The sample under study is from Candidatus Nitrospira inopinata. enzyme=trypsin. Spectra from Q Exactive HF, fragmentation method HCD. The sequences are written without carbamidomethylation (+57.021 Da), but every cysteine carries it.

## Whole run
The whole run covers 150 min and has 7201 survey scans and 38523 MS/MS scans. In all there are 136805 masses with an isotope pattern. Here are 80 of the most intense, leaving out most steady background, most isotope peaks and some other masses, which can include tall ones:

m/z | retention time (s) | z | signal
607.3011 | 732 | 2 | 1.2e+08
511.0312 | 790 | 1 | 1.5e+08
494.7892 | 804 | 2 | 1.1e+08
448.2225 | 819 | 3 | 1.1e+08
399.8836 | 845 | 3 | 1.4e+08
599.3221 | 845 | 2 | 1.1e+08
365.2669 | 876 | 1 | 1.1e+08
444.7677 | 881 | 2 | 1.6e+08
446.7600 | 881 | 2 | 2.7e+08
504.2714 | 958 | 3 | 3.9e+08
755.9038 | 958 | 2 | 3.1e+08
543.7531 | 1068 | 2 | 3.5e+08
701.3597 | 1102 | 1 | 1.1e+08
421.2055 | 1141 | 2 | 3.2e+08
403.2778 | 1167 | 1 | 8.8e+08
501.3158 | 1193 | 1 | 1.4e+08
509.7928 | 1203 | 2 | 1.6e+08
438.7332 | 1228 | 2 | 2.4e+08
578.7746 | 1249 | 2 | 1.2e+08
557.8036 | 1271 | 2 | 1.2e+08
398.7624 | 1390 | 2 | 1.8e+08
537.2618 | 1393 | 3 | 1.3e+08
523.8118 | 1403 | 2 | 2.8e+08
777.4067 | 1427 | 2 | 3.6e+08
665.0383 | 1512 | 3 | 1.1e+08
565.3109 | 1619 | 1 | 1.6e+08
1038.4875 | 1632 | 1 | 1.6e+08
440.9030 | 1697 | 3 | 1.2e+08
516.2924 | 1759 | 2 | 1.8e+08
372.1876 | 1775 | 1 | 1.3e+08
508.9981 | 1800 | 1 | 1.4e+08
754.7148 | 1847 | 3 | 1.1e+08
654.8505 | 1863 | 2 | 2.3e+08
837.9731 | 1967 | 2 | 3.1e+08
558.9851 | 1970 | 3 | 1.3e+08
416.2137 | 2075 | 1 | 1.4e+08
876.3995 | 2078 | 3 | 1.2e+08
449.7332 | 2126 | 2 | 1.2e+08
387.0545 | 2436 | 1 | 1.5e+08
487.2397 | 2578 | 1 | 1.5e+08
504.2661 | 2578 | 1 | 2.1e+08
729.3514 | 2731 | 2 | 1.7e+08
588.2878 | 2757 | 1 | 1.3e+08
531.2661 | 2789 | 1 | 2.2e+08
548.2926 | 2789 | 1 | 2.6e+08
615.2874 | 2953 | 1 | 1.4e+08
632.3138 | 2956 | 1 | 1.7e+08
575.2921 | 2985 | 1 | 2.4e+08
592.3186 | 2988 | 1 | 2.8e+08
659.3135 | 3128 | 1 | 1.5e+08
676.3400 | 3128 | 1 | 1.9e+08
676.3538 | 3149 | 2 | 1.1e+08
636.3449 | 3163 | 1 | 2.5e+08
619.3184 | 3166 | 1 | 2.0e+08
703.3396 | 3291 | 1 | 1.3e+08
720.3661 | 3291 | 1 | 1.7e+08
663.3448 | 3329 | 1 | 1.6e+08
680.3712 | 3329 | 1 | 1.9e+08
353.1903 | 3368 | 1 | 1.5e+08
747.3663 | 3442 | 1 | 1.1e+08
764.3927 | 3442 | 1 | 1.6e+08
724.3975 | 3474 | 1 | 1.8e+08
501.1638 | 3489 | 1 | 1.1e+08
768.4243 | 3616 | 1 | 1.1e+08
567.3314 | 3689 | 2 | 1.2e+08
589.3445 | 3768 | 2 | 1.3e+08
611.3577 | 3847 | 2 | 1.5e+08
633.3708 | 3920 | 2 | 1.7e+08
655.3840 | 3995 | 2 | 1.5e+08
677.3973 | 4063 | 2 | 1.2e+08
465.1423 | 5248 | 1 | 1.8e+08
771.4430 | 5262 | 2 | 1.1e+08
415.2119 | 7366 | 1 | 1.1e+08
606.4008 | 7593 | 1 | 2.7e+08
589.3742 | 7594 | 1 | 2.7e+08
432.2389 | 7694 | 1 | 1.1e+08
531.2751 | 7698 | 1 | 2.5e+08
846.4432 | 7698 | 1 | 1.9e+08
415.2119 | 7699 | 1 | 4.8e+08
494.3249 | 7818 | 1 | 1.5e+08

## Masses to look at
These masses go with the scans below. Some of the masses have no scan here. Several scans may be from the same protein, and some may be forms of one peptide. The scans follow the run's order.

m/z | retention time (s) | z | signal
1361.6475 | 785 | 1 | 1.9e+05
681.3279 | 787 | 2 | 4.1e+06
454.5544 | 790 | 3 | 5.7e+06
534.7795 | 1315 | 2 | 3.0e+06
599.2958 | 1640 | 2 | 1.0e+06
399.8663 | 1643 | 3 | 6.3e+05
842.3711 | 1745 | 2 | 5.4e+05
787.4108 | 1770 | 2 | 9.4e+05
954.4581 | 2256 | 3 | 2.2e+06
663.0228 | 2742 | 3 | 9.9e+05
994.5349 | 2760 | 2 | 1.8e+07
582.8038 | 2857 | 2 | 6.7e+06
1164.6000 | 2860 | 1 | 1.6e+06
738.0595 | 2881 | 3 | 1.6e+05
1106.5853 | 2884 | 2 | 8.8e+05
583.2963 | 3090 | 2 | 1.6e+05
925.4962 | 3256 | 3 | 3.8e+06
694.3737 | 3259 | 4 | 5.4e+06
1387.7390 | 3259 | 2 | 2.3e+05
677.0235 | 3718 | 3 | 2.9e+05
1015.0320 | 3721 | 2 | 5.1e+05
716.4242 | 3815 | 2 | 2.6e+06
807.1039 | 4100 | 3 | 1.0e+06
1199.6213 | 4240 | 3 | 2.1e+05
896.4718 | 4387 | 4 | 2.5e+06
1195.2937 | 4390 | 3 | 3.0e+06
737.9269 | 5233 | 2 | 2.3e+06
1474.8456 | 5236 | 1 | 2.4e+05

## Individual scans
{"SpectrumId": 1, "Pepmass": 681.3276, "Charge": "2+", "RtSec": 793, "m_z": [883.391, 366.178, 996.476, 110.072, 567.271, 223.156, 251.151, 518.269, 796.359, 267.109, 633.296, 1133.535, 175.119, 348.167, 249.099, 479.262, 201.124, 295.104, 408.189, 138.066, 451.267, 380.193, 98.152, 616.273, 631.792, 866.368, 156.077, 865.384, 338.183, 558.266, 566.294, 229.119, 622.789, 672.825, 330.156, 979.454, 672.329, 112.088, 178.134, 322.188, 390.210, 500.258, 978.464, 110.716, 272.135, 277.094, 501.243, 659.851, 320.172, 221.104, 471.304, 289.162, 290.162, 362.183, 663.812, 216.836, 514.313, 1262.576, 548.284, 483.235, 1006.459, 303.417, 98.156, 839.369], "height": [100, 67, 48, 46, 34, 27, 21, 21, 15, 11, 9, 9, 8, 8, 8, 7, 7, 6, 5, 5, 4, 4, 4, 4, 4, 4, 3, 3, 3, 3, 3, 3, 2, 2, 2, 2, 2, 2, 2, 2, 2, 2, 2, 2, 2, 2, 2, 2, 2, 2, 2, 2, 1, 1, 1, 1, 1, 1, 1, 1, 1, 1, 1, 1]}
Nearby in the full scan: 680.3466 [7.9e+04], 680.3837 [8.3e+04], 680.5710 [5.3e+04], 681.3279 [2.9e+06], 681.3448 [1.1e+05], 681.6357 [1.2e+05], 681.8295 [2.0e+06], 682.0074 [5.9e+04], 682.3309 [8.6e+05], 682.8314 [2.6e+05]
ID: VEHISYDQTNR
Match confidence: 0.99
Other candidates: none
Assigned peaks: Imm-H (110.072) | Imm-R-NH3 (112.088) | y1 (175.119) | a2 (201.124) | int. HI-CO (223.156) | b2 (229.119) | int. EH-H2O (249.099) | int. HI (251.151) | int. EH (267.109) | y2-NH3 (272.135) | y2 (289.162) | a3 (338.183) | b3-H2O (348.167) | int. EHI-H2O (362.183) | b3 (366.178) | int. EHI (380.193) | y3 (390.210) | a4 (451.267) | b4 (479.262) | y4-H2O (500.258) | y4-NH3 (501.243) | y4 (518.269) | b5-H2O (548.284) | y9-H2O^2+ (558.266) | b5 (566.294) | y9^2+ (567.271) | y5-NH3 (616.273) | y10-H2O^2+ (622.789) | y10^2+ (631.792) | y5 (633.296) | y6 (796.359) | y7-H2O (865.384) | y7-NH3 (866.368) | y7 (883.391) | y8-H2O (978.464) | y8-NH3 (979.454) | y8 (996.476) | y9 (1133.535) | y10 (1262.576)

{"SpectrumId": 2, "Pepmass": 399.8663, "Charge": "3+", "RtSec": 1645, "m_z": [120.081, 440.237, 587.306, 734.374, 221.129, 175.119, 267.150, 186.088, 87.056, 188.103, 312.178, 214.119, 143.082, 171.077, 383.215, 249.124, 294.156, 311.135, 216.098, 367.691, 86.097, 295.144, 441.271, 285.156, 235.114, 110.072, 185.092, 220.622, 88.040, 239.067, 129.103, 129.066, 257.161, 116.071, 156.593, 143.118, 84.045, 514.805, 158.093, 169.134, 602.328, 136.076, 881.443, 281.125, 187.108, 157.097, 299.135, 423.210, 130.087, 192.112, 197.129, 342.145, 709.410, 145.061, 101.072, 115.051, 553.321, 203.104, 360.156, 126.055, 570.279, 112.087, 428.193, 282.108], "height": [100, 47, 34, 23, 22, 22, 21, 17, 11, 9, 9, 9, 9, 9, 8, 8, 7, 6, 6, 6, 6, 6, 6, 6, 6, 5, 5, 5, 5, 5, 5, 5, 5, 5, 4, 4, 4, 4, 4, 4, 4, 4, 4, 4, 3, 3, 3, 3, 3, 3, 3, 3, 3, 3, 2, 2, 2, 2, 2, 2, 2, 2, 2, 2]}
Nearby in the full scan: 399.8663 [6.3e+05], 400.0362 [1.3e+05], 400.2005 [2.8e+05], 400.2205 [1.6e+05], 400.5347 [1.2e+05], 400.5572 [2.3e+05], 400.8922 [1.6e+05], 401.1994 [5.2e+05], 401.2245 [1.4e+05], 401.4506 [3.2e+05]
ID: NTTFFFGAHR
Match confidence: 0.99
Other candidates: none
Assigned peaks: a1 (87.056) | int. GA-CO (101.072) | Imm-H (110.072) | Imm-R-NH3 (112.087) | Imm-F (120.081) | int. GA (129.066) | y2^2+ (156.593) | y1-NH3 (158.093) | y1 (175.119) | int. TT-H2O (185.092) | a2 (188.103) | y3^2+ (192.112) | int. TT (203.104) | b2 (216.098) | y4^2+ (220.622) | int. TF-CO (221.129) | int. TF (249.124) | int. FF-CO (267.150) | y5^2+ (294.156) | int. FF (295.144) | b3-H2O (299.135) | y2 (312.178) | y6^2+ (367.691) | y3 (383.215) | y4-NH3 (423.210) | y4 (440.237) | y5-NH3 (570.279) | y5 (587.306) | y6 (734.374) | y7 (881.443)

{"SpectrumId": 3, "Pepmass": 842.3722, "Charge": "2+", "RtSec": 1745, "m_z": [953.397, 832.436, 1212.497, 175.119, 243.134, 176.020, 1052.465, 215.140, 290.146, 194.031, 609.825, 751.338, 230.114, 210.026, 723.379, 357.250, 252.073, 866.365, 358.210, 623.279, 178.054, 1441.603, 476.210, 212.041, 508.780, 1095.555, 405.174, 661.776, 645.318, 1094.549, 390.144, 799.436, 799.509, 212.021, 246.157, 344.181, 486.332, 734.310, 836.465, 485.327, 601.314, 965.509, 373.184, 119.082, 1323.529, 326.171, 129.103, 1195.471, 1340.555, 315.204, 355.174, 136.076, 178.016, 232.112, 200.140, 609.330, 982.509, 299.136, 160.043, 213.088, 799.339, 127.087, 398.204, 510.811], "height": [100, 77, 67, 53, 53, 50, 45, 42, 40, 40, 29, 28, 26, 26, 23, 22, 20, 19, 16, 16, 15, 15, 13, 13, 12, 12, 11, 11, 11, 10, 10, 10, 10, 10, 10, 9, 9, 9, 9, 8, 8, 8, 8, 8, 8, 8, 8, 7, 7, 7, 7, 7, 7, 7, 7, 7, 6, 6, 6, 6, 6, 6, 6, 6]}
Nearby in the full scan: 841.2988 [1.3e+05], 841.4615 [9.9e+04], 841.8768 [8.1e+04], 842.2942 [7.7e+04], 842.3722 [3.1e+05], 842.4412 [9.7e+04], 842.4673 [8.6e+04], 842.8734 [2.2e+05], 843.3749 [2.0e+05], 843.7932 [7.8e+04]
ID: LETQCVSDQFADDR
Match confidence: 0.99
Other candidates: none
Assigned peaks: y1 (175.119) | a2 (215.140) | int. TQ (230.114) | b2 (243.134) | y2 (290.146) | b3-H2O (326.171) | b3 (344.181) | int. TQC (390.144) | y3 (405.174) | y4 (476.210) | y5 (623.279) | y11-H2O^2+ (661.776) | y6-NH3 (734.310) | y6 (751.338) | y7 (866.365) | y8 (953.397) | y9 (1052.465) | y10-NH3 (1195.471) | y10 (1212.497) | y11-NH3 (1323.529) | y11 (1340.555) | y12 (1441.603)

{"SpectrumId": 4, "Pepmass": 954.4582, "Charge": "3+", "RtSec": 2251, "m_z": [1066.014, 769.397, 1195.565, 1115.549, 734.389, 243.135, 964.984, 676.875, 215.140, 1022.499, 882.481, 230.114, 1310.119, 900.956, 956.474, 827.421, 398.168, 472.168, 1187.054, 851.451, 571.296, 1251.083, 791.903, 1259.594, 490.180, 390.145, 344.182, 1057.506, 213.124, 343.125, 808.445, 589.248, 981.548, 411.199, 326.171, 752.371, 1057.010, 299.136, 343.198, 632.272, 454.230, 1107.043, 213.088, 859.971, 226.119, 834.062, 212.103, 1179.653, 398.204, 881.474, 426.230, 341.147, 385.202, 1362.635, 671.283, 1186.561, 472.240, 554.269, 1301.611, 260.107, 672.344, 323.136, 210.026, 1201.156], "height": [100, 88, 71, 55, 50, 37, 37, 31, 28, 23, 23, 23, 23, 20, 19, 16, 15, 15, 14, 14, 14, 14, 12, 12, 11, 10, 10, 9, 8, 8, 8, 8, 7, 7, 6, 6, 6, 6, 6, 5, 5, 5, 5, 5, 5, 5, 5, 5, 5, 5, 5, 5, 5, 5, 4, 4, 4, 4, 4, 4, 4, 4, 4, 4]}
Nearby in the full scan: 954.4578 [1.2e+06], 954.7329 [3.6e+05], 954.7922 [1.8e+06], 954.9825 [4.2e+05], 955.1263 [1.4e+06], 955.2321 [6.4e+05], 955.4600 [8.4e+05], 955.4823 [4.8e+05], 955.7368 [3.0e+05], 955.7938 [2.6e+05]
ID: LETQCVSDQFADDRNTVIPTPNGQR
Match confidence: 0.99
Other candidates: none
Assigned peaks: int. PN (212.103) | a2 (215.140) | int. TQ (230.114) | b2 (243.135) | int. CV (260.107) | b3-H2O (326.171) | b3 (344.182) | y7^2+ (385.202) | int. TQC (390.145) | b4-H2O (454.230) | b4 (472.240) | y5-NH3 (554.269) | y5 (571.296) | b5 (632.272) | y6 (672.344) | y12^2+ (676.875) | y13^2+ (734.389) | y7-NH3 (752.371) | y7 (769.397) | y14^2+ (791.903) | y15^2+ (827.421) | y8 (882.481) | y16^2+ (900.956) | y17-NH3^2+ (956.474) | y17^2+ (964.984) | y9 (981.548) | y18^2+ (1022.499) | y19-H2O^2+ (1057.010) | y19-NH3^2+ (1057.506) | y19^2+ (1066.014) | y20-NH3^2+ (1107.043) | y20^2+ (1115.549) | y21-H2O^2+ (1186.561) | y21-NH3^2+ (1187.054) | y21^2+ (1195.565) | y22-NH3^2+ (1251.083) | y22^2+ (1259.594) | y23-NH3^2+ (1301.611) | y23^2+ (1310.119)

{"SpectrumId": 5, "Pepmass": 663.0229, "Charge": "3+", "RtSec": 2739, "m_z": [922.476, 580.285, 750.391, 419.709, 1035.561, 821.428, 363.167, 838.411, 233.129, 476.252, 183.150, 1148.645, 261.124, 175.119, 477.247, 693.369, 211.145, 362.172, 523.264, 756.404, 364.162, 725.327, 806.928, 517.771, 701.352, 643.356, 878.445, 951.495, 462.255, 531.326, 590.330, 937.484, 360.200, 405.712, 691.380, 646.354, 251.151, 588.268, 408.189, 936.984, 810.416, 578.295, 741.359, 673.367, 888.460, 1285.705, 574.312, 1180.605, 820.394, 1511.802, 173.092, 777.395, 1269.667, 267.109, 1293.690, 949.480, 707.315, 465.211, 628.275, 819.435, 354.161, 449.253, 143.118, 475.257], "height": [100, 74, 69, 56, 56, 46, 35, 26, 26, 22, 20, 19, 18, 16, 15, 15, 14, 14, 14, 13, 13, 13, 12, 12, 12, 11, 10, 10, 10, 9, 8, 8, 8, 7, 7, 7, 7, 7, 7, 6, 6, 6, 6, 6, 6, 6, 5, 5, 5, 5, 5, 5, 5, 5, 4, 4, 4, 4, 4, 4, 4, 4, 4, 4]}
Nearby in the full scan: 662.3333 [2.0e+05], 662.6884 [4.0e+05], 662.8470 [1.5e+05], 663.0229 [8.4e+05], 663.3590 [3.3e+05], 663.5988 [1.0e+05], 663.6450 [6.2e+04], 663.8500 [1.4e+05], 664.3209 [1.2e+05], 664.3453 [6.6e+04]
ID: LPYTPEHLITAGIGYANR isolated at M+1
Match confidence: 0.99
Other candidates: none
Assigned peaks: int. TA (173.092) | y1 (175.119) | a2 (183.150) | b2 (211.145) | int. PY-CO (233.129) | int. HL (251.151) | int. PY (261.124) | int. EH (267.109) | y3 (360.200) | int. PYT (362.172) | int. PEH (364.162) | b7^2+ (419.709) | int. TPEH (465.211) | b4 (475.257) | b8^2+ (476.252) | int. PEHL (477.247) | y4 (523.264) | b10-H2O^2+ (574.312) | y5 (580.285) | int. PYTPE (588.268) | int. PEHLI (590.330) | y12^2+ (643.356) | int. PEHLIT (691.380) | y6 (693.369) | b6 (701.352) | int. PYTPEH (725.327) | y7 (750.391) | y14^2+ (756.404) | y15^2+ (806.928) | a7 (810.416) | b7-H2O (820.394) | y8 (821.428) | b7 (838.411) | y16^2+ (888.460) | y9 (922.476) | y17^2+ (936.984) | y17^2+ isotope (937.484) | b8 (951.495) | y10 (1035.561) | y11 (1148.645) | y12 (1285.705) | b12 (1293.690) | y14 (1511.802)

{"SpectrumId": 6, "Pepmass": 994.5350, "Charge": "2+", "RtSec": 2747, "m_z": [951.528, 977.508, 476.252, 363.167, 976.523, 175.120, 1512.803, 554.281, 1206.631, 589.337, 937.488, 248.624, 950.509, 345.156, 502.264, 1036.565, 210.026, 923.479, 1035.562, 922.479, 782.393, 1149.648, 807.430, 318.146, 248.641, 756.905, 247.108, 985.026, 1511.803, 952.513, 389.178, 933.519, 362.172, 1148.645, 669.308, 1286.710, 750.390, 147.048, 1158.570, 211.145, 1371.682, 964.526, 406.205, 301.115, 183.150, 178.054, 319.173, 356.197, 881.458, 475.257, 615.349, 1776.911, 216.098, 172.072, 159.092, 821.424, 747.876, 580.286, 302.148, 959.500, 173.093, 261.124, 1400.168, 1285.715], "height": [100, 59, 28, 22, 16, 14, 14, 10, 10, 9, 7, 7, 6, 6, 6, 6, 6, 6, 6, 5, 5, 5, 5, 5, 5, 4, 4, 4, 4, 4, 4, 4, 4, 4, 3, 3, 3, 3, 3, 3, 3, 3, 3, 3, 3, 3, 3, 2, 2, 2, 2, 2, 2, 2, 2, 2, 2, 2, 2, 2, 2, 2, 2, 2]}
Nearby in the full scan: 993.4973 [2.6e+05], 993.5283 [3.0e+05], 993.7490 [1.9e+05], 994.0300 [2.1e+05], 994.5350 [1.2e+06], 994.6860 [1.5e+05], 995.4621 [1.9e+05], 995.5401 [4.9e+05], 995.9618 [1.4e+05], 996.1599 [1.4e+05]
ID: LPYTPEHLITAGIGYANR isolated at M+2
Match confidence: 0.90
Other candidates: none
Assigned peaks: y1 (175.120) | a2 (183.150) | b2 (211.145) | b3-H2O (356.197) | b4 (475.257) | y5 (580.286) | y7 (750.390) | y8 (821.424) | y9 (922.479) | y9 isotope (923.479) | p-NH3^2+ (985.026) | y10 (1035.562) | y10 isotope (1036.565) | y11 (1148.645) | y11 isotope (1149.648) | y12 (1285.715) | y12 isotope (1286.710) | y14 (1511.803) | y14 isotope (1512.803)

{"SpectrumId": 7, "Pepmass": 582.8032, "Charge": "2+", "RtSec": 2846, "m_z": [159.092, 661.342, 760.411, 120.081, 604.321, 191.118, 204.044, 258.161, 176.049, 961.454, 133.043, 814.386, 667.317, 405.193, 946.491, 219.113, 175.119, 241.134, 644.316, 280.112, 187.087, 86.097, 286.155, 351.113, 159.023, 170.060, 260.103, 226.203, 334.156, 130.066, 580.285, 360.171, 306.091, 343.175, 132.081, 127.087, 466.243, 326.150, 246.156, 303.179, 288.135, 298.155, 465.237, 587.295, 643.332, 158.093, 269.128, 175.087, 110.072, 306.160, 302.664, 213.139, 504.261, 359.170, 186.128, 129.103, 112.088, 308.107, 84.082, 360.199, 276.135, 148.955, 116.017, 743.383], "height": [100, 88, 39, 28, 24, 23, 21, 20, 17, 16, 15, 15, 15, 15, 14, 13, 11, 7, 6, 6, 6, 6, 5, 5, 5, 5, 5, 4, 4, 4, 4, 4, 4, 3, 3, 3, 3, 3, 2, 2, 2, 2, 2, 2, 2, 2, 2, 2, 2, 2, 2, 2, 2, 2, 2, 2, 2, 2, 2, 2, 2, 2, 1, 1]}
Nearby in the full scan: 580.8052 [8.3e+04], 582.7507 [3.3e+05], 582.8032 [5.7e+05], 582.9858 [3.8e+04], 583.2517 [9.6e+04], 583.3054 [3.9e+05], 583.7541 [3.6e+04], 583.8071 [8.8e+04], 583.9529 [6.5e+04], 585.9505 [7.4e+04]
ID: AFWVGPFNAR
Match confidence: 0.99
Other candidates: none
Assigned peaks: Imm-R-NH3 (112.088) | Imm-F (120.081) | y1-NH3 (158.093) | Imm-W (159.092) | y1 (175.119) | a2 (191.118) | b2 (219.113) | y2 (246.156) | int. WV-CO (258.161) | int. WV (286.155) | y5^2+ (302.664) | int. FW-CO (306.160) | int. FW (334.156) | y3-NH3 (343.175) | int. PFN (359.170) | y3 (360.199) | b3 (405.193) | y8-NH3^2+ (465.237) | b4 (504.261) | y5-NH3 (587.295) | y5 (604.321) | y6-NH3 (644.316) | y6 (661.342) | y7-NH3 (743.383) | y7 (760.411) | y8 (946.491)

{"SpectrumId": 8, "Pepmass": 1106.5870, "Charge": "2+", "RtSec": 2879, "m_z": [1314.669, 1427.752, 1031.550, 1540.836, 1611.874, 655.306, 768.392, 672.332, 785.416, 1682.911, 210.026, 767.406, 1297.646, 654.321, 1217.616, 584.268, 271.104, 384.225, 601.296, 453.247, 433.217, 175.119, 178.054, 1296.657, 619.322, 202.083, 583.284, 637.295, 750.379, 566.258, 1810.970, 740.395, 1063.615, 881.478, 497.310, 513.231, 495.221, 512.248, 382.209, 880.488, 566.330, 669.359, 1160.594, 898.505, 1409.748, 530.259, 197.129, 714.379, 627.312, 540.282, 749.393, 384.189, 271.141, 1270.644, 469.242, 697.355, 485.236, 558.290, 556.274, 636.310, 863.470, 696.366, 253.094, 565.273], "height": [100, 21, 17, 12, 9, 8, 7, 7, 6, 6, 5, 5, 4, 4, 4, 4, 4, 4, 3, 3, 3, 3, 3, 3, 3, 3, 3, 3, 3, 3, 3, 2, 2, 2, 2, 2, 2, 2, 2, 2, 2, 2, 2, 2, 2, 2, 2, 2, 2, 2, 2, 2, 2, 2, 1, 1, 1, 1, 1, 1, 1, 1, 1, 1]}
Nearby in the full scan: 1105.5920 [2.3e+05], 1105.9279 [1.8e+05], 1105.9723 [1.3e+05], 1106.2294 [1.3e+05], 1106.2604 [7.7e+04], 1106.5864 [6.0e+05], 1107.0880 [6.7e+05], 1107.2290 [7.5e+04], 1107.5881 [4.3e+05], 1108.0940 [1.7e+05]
ID: NSSLGAAALLPGEPTTLSVSGNR
Match confidence: 0.99
Other candidates: none
Assigned peaks: y1 (175.119) | b2 (202.083) | b3-H2O (271.104) | int. GAAA (271.141) | b4-H2O (384.189) | y4 (433.217) | b6-H2O (512.248) | b6-NH3 (513.231) | b6 (530.259) | b7-H2O (583.284) | b7-NH3 (584.268) | b7 (601.296) | y6 (619.322) | b8-H2O (654.321) | b8-NH3 (655.306) | b8 (672.332) | y14^2+ (714.379) | b9-H2O (767.406) | b9-NH3 (768.392) | b9 (785.416) | b10-H2O (880.488) | b10-NH3 (881.478) | b10 (898.505) | y10 (1031.550) | y11 (1160.594) | y12 (1217.616) | y13-H2O (1296.657) | y13-NH3 (1297.646) | y13 (1314.669) | y14-H2O (1409.748) | y14 (1427.752) | y15 (1540.836) | y16 (1611.874) | y17 (1682.911) | y19 (1810.970)

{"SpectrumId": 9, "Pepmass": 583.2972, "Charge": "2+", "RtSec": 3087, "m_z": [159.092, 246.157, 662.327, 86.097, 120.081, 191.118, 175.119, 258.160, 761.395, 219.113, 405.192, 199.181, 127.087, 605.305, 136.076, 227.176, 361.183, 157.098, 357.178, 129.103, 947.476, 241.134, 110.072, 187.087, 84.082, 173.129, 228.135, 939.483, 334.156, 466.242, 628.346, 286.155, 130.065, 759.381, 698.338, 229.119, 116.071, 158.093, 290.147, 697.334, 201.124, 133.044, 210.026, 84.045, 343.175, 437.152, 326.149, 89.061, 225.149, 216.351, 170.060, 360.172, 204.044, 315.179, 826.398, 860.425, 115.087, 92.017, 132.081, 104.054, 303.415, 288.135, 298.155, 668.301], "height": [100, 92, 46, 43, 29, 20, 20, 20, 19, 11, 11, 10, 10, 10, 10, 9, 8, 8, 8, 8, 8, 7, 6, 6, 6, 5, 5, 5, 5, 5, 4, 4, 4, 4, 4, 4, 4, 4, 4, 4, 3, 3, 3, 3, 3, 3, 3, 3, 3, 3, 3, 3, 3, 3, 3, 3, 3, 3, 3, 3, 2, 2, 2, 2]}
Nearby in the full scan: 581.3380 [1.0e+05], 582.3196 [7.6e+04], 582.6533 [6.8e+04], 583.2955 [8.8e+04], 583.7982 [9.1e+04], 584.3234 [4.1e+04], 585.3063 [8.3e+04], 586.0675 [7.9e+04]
Compared with scan 7, this peptide measures about 0.99 Da heavier. Recurring here: that scan's b2, b3, y1 and y2. Moved by the same mass: that scan's y3 to 361.183, y5 to 605.305, y6 to 662.327, y7 to 761.395, y8 to 947.476.
ID: AFWVGPFN(+0.98)AR
Match confidence: 0.99
Other candidates: none
Assigned peaks: Imm-F (120.081) | int. VG-CO (129.103) | int. VG (157.098) | y1-NH3 (158.093) | Imm-W (159.092) | y1 (175.119) | a2 (191.118) | b2 (219.113) | y2 (246.157) | int. WV-CO (258.160) | int. WV (286.155) | int. FW (334.156) | y3-H2O (343.175) | y3 (361.183) | b3 (405.192) | y5 (605.305) | y6 (662.327) | y7 (761.395) | y8 (947.476)

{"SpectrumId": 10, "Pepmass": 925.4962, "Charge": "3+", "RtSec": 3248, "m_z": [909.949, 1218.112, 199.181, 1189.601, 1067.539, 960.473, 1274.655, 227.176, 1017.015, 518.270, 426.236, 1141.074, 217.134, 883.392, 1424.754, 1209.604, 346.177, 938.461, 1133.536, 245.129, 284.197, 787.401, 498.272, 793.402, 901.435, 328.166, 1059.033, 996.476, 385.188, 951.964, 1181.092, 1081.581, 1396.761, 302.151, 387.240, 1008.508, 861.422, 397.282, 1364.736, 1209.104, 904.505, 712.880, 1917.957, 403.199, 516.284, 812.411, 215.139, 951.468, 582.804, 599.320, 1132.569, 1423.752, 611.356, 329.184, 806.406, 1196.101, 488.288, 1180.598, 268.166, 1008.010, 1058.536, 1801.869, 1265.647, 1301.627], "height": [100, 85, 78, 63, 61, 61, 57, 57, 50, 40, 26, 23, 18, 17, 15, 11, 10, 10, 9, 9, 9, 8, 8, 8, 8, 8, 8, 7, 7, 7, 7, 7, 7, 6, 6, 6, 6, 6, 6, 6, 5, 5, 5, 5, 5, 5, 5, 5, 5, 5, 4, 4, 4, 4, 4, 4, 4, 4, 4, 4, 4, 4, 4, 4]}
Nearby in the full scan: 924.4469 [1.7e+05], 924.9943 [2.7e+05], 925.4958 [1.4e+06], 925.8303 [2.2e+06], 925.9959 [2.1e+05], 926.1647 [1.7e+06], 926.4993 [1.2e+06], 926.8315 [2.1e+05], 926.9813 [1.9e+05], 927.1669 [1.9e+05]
Against scan 1, the neutral mass is about 1412.83 Da heavier. The peaks in common include that scan's y4, y7, y8 and y9.
ID: LILGPFTLTPGFRVEHISYDQTNR
Match confidence: 0.99
Other candidates: none
Assigned peaks: a2 (199.181) | int. TL (215.139) | int. PF-CO (217.134) | b2 (227.176) | int. PF (245.129) | int. LGP (268.166) | int. ILG (284.197) | int. GPF (302.151) | int. PFT-H2O (328.166) | int. PFT (346.177) | b4 (397.282) | int. GPFT (403.199) | y4 (518.270) | y21^3+ (812.411) | y14^2+ (861.422) | y7 (883.392) | y15-NH3^2+ (901.435) | y15^2+ (909.949) | y16-H2O^2+ (951.468) | y16-NH3^2+ (951.964) | y16^2+ (960.473) | y8 (996.476) | y17-H2O^2+ (1008.010) | y17-NH3^2+ (1008.508) | y17^2+ (1017.015) | y18-H2O^2+ (1058.536) | y18-NH3^2+ (1059.033) | y18^2+ (1067.539) | y19-NH3^2+ (1132.569) | y9 (1133.536) | y19^2+ (1141.074) | y20-H2O^2+ (1180.598) | y20-NH3^2+ (1181.092) | y20^2+ (1189.601) | y21-H2O^2+ (1209.104) | y21-NH3^2+ (1209.604) | y21^2+ (1218.112) | y22-H2O^2+ (1265.647) | y22^2+ (1274.655) | y15-NH3 (1801.869)

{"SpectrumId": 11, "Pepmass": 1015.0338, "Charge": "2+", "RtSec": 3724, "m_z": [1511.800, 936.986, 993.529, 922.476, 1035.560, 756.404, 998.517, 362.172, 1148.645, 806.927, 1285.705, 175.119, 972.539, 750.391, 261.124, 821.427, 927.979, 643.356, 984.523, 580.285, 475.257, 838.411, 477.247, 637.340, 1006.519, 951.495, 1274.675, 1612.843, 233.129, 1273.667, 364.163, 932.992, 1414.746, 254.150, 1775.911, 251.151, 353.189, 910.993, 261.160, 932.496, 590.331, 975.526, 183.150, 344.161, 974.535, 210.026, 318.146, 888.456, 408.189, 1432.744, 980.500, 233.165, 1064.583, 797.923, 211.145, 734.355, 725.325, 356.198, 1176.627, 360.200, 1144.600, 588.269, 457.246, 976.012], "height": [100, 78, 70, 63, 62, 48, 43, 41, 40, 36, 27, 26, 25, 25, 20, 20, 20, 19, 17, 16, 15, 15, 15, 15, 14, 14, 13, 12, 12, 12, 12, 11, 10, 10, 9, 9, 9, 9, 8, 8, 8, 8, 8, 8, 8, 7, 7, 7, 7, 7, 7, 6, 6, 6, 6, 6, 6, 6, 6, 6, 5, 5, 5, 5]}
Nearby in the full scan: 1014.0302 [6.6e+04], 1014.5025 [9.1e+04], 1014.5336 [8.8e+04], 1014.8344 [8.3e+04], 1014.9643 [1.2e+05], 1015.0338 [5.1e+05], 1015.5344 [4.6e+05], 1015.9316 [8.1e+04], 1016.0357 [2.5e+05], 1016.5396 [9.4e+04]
ID: (+43.01)-LPYTPEHLITAGIGYANR
Match confidence: 0.85
Other candidates: none
Assigned peaks: y1 (175.119) | int. PY-CO (233.129) | int. HL (251.151) | b2 (254.150) | int. PY (261.124) | int. PYT-H2O (344.161) | y3 (360.200) | int. PYT (362.172) | int. PEH (364.163) | int. PEHL (477.247) | y5 (580.285) | int. PYTPE (588.269) | int. PEHLI (590.331) | y12^2+ (643.356) | int. PYTPEH (725.325) | y7 (750.391) | y14^2+ (756.404) | y15-H2O^2+ (797.923) | y15^2+ (806.927) | y8 (821.427) | y16^2+ (888.456) | y9 (922.476) | b17^2+ (927.979) | y17^2+ (936.986) | p-NH3^2+ (1006.519) | y10 (1035.560) | y11 (1148.645) | y12 (1285.705) | y13 (1414.746) | y14 (1511.800) | y15 (1612.843) | y16 (1775.911)

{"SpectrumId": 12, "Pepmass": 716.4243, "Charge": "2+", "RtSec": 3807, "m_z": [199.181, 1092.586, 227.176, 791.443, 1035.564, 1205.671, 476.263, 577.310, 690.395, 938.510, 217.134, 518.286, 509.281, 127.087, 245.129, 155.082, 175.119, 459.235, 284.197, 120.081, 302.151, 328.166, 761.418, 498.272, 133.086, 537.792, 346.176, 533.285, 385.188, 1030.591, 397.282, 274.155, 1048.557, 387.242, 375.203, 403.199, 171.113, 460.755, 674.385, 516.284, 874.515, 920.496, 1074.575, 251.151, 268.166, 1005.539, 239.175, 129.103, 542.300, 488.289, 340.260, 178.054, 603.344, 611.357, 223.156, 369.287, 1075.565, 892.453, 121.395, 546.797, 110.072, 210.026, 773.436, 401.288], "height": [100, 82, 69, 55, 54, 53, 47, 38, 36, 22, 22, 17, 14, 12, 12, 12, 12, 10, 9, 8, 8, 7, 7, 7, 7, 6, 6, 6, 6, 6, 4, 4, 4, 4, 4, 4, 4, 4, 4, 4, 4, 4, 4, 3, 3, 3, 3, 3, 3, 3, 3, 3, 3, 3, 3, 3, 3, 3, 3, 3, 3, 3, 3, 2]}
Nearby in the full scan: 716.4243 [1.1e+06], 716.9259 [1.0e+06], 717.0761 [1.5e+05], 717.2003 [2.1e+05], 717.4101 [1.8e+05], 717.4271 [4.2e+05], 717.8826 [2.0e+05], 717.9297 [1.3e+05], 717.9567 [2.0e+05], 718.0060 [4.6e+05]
Against scan 10, the neutral mass is about 1342.63 Da lighter. Shared peaks include scan 10's b2 and b4. Shifted by that mass, divided by the ion's charge: that scan's y20^2+ to 518.286 (y9^2+ here), y21^2+ to 546.797 (y10^2+ here), y22^2+ to 603.344 (y11^2+ here).
ID: LILGPFTLTPGFR
Match confidence: 0.99
Other candidates: none
Assigned peaks: Imm-F (120.081) | int. GP-CO (127.087) | int. GP (155.082) | int. LG (171.113) | y1 (175.119) | a2 (199.181) | int. PF-CO (217.134) | b2 (227.176) | int. PF (245.129) | int. LGP (268.166) | int. ILG (284.197) | int. GPF (302.151) | int. PFT-H2O (328.166) | b3 (340.260) | int. PFT (346.176) | a4 (369.287) | b4 (397.282) | int. GPFT (403.199) | y4-NH3 (459.235) | y8-H2O^2+ (460.755) | y4 (476.263) | y9-H2O^2+ (509.281) | y9^2+ (518.286) | y10-H2O^2+ (537.792) | y10^2+ (546.797) | y5 (577.310) | y11^2+ (603.344) | y6 (690.395) | y7-H2O (773.436) | y7 (791.443) | y8-H2O (920.496) | y8 (938.510) | y9 (1035.564) | y10-H2O (1074.575) | y10-NH3 (1075.565) | y10 (1092.586) | y11 (1205.671)

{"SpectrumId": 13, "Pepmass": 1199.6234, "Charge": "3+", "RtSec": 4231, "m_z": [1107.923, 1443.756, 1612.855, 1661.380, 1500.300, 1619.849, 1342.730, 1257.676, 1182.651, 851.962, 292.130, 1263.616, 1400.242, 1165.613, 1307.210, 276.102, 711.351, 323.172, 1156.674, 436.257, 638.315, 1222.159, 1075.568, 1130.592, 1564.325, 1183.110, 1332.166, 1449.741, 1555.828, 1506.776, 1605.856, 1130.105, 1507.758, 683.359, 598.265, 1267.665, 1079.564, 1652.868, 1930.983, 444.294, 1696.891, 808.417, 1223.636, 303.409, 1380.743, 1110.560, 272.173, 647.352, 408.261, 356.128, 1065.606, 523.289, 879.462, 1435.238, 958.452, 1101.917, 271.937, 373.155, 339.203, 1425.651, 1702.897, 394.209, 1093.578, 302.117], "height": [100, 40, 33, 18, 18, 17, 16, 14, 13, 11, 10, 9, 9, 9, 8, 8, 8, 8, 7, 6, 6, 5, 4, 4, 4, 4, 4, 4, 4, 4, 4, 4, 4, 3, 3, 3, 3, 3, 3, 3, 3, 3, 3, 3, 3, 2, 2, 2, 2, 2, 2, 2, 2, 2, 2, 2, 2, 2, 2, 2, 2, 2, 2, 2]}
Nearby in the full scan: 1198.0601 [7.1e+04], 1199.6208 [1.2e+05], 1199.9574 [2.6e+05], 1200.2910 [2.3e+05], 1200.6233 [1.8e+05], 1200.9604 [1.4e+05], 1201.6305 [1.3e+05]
ID: GM(+15.99)APPQISDAVALATARPVDLGPELSWTYELGVR
Match confidence: 0.99
Other candidates: none
Assigned peaks: b3 (276.102) | int. PPQ (323.172) | int. PQI (339.203) | b4 (373.155) | int. APPQ (394.209) | int. PPQI (436.257) | y4 (444.294) | int. PPQIS (523.289) | b6 (598.265) | int. PPQISD (638.315) | b7-CH4SO (647.352) | a7 (683.359) | b7 (711.351) | y19^2+ (1079.564) | y31^3+ (1107.923) | y9 (1110.560) | y20^2+ (1130.105) | y21^2+ (1165.613) | y22^2+ (1222.159) | y10 (1223.636) | y23^2+ (1257.676) | y24^2+ (1307.210) | y25^2+ (1342.730) | y26^2+ (1400.242) | y27-NH3^2+ (1435.238) | y27^2+ (1443.756) | y12 (1449.741) | y28^2+ (1500.300) | y29-NH3^2+ (1555.828) | y29^2+ (1564.325) | y30^2+ (1612.855) | y14 (1619.849) | y31-NH3^2+ (1652.868) | y31^2+ (1661.380) | y32^2+ (1696.891) | y17 (1930.983)

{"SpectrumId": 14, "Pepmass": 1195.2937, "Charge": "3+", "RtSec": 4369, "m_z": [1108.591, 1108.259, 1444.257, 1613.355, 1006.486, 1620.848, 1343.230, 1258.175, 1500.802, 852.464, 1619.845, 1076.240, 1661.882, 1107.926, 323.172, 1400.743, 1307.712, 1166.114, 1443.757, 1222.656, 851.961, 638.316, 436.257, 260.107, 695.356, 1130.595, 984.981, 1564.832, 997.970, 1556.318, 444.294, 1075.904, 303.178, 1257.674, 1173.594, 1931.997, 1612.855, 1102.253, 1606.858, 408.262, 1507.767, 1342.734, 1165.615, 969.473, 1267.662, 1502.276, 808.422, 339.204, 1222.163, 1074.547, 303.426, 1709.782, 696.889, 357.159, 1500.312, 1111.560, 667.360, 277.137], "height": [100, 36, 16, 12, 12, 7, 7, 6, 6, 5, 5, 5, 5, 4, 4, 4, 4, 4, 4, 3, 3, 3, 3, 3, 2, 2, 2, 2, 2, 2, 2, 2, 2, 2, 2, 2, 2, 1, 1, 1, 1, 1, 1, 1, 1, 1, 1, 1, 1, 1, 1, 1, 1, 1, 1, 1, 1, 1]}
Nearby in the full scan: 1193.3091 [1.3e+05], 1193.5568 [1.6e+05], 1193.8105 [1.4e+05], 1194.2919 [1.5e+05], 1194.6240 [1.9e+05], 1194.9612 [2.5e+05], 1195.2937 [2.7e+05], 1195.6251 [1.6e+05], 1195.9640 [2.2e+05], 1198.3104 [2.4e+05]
ID: GMAPPQISDAVALATARPVDLGPELSWTYELGVR isolated at M+3
Match confidence: 0.85
Other candidates: none
Assigned peaks: b3 (260.107) | b4 (357.159) | y4 (444.294) | a7 (667.360) | b7 (695.356) | y31^3+ (1107.926) | y31^3+ isotope (1108.259) | y31^3+ 2nd isotope (1108.591) | y21^2+ (1165.615) | y21^2+ isotope (1166.114) | y22^2+ (1222.163) | y22^2+ isotope (1222.656) | y23^2+ (1257.674) | y23^2+ isotope (1258.175) | y25^2+ (1342.734) | y25^2+ isotope (1343.230) | y27^2+ (1443.757) | y27^2+ isotope (1444.257) | y28^2+ (1500.312) | y28^2+ isotope (1500.802) | y30^2+ (1612.855) | y30^2+ isotope (1613.355) | y14 (1619.845) | y14 isotope (1620.848)

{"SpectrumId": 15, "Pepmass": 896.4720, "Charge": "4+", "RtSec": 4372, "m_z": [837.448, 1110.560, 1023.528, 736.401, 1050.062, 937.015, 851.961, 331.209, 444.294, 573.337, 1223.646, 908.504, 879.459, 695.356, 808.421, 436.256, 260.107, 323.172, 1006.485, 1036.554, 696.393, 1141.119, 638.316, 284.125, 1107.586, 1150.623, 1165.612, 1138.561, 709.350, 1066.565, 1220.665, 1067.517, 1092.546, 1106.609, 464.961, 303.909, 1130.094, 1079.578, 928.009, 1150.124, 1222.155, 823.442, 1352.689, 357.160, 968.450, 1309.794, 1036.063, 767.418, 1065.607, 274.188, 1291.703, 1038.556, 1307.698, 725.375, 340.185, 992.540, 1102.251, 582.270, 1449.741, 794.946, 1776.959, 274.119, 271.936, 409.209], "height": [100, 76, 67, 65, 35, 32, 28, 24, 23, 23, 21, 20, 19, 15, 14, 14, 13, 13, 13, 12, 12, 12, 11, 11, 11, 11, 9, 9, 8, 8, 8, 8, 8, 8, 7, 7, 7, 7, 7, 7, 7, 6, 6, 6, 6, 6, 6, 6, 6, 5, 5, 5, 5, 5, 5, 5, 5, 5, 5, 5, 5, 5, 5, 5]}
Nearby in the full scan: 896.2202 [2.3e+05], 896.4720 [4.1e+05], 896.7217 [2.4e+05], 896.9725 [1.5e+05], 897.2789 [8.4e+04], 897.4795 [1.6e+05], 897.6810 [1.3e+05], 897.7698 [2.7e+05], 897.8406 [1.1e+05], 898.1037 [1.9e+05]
ID: GMAPPQISDAVALATARPVDLGPELSWTYELGVR isolated at M+2
Match confidence: 0.99
Other candidates: none
Assigned peaks: b3 (260.107) | int. SW (274.119) | y2 (274.188) | int. GPE (284.125) | int. PPQ (323.172) | y3 (331.209) | int. PEL (340.185) | b4 (357.160) | int. PPQI (436.256) | y4 (444.294) | y5 (573.337) | b6 (582.270) | int. PPQISD (638.316) | b7 (695.356) | y12^2+ (725.375) | y6 (736.401) | y7 (837.448) | b10 (968.450) | y8 (1023.528) | b22^2+ (1066.565) | b11 (1067.517) | y19^2+ (1079.578) | y9-H2O (1092.546) | y9 (1110.560) | y20^2+ (1130.094) | b12 (1138.561) | y21^2+ (1165.612) | y22^2+ (1222.155) | y10 (1223.646) | y11 (1352.689) | y12 (1449.741)

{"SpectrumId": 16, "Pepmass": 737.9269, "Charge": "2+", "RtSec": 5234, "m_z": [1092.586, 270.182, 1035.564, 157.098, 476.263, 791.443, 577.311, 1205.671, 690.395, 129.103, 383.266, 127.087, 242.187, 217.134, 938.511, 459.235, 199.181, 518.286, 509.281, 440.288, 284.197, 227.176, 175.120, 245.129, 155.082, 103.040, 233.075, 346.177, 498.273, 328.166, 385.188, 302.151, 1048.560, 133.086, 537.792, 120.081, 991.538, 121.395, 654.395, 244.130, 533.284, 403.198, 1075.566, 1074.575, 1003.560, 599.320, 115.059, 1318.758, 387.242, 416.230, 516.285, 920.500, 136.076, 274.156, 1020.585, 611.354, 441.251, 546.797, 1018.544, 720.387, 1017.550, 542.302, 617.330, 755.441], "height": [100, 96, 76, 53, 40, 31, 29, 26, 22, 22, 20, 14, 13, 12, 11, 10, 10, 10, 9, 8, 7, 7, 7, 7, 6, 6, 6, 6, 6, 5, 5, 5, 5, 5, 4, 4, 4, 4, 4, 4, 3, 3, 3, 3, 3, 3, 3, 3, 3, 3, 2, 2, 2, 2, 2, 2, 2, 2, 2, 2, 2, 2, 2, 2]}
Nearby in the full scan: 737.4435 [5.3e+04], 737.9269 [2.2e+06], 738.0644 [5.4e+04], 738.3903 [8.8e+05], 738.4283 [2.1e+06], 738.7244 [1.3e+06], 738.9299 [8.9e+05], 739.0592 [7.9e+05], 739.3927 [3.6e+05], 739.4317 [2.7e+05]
Relative to scan 12, this peptide measures about 43.01 Da heavier. Recurring here: that scan's y6, y7, y8, y9, y9^2+, y10, y10^2+ and y11. Shifted by that mass: that scan's b2 to 270.182, b3 to 383.266, b4 to 440.288.
ID: (+43.01)-LILGPFTLTPGFR
Match confidence: 0.90
Other candidates: none
Assigned peaks: Imm-F (120.081) | int. GP-CO (127.087) | a1 (129.103) | int. GP (155.082) | b1 (157.098) | y1 (175.120) | int. IL-CO (199.181) | int. PF-CO (217.134) | int. IL (227.176) | a2 (242.187) | int. PF (245.129) | b2 (270.182) | int. ILG (284.197) | int. GPF (302.151) | int. PFT-H2O (328.166) | int. PFT (346.177) | b3 (383.266) | int. GPFT (403.198) | b4 (440.288) | y4-NH3 (459.235) | y4 (476.263) | y9-H2O^2+ (509.281) | y9^2+ (518.286) | y10-H2O^2+ (537.792) | y10^2+ (546.797) | y5 (577.311) | y6 (690.395) | y7 (791.443) | y8-H2O (920.500) | y8 (938.511) | y9-H2O (1017.550) | y9-NH3 (1018.544) | y9 (1035.564) | y10-H2O (1074.575) | y10-NH3 (1075.566) | y10 (1092.586) | y11 (1205.671) | y12 (1318.758)

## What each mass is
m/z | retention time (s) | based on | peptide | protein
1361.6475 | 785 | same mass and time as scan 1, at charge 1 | VEHISYDQTNR | Putative Iron(III) dicitrate transport protein FecA (A0A0S4KUJ1)
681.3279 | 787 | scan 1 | VEHISYDQTNR | Putative Iron(III) dicitrate transport protein FecA (A0A0S4KUJ1)
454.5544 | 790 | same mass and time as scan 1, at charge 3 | VEHISYDQTNR | Putative Iron(III) dicitrate transport protein FecA (A0A0S4KUJ1)
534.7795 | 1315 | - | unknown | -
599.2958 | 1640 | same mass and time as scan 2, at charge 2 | NTTFFFGAHR | Putative Iron(III) dicitrate transport protein FecA (A0A0S4KUJ1)
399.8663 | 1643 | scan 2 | NTTFFFGAHR | Putative Iron(III) dicitrate transport protein FecA (A0A0S4KUJ1)
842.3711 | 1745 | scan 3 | LETQCVSDQFADDR | Putative Iron(III) dicitrate transport protein FecA (A0A0S4KUJ1)
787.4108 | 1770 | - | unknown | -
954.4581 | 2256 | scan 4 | LETQCVSDQFADDRNTVIPTPNGQR | Putative Iron(III) dicitrate transport protein FecA (A0A0S4KUJ1)
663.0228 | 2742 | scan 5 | LPYTPEHLITAGIGYANR isolated at M+1 | Putative Iron(III) dicitrate transport protein FecA (A0A0S4KUJ1)
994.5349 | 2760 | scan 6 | LPYTPEHLITAGIGYANR isolated at M+2 | Putative Iron(III) dicitrate transport protein FecA (A0A0S4KUJ1)
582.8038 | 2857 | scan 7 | AFWVGPFNAR | Putative Iron(III) dicitrate transport protein FecA (A0A0S4KUJ1)
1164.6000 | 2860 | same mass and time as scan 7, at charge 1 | AFWVGPFNAR | Putative Iron(III) dicitrate transport protein FecA (A0A0S4KUJ1)
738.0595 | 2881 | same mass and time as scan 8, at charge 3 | NSSLGAAALLPGEPTTLSVSGNR | Putative Iron(III) dicitrate transport protein FecA (A0A0S4KUJ1)
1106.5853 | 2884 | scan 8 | NSSLGAAALLPGEPTTLSVSGNR | Putative Iron(III) dicitrate transport protein FecA (A0A0S4KUJ1)
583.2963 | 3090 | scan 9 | AFWVGPFN(+0.98)AR | Putative Iron(III) dicitrate transport protein FecA (A0A0S4KUJ1)
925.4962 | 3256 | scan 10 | LILGPFTLTPGFRVEHISYDQTNR | Putative Iron(III) dicitrate transport protein FecA (A0A0S4KUJ1)
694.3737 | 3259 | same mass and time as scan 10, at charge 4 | LILGPFTLTPGFRVEHISYDQTNR | Putative Iron(III) dicitrate transport protein FecA (A0A0S4KUJ1)
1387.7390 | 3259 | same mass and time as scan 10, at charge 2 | LILGPFTLTPGFRVEHISYDQTNR | Putative Iron(III) dicitrate transport protein FecA (A0A0S4KUJ1)
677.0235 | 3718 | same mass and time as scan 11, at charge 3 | (+43.01)-LPYTPEHLITAGIGYANR | Putative Iron(III) dicitrate transport protein FecA (A0A0S4KUJ1)
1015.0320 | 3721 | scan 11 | (+43.01)-LPYTPEHLITAGIGYANR | Putative Iron(III) dicitrate transport protein FecA (A0A0S4KUJ1)
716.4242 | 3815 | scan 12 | LILGPFTLTPGFR | Putative Iron(III) dicitrate transport protein FecA (A0A0S4KUJ1)
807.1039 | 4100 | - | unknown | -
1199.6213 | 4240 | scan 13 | GM(+15.99)APPQISDAVALATARPVDLGPELSWTYELGVR | Putative Iron(III) dicitrate transport protein FecA (A0A0S4KUJ1)
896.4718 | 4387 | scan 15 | GMAPPQISDAVALATARPVDLGPELSWTYELGVR isolated at M+2 | Putative Iron(III) dicitrate transport protein FecA (A0A0S4KUJ1)
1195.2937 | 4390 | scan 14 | GMAPPQISDAVALATARPVDLGPELSWTYELGVR isolated at M+3 | Putative Iron(III) dicitrate transport protein FecA (A0A0S4KUJ1)
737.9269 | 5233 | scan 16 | (+43.01)-LILGPFTLTPGFR | Putative Iron(III) dicitrate transport protein FecA (A0A0S4KUJ1)
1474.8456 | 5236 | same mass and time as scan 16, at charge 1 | (+43.01)-LILGPFTLTPGFR | Putative Iron(III) dicitrate transport protein FecA (A0A0S4KUJ1)

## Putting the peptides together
- Scans 1, 2, 3, 4, 5, 6, 7, 8, 9, 10, 11, 12, 13, 14, 15 and 16: 10 peptides of Putative Iron(III) dicitrate transport protein FecA (NITINOP_1884, A0A0S4KUJ1, Candidatus Nitrospira). These scans cover residues 473-496, 526-569 and 655-730 of its 790 residues.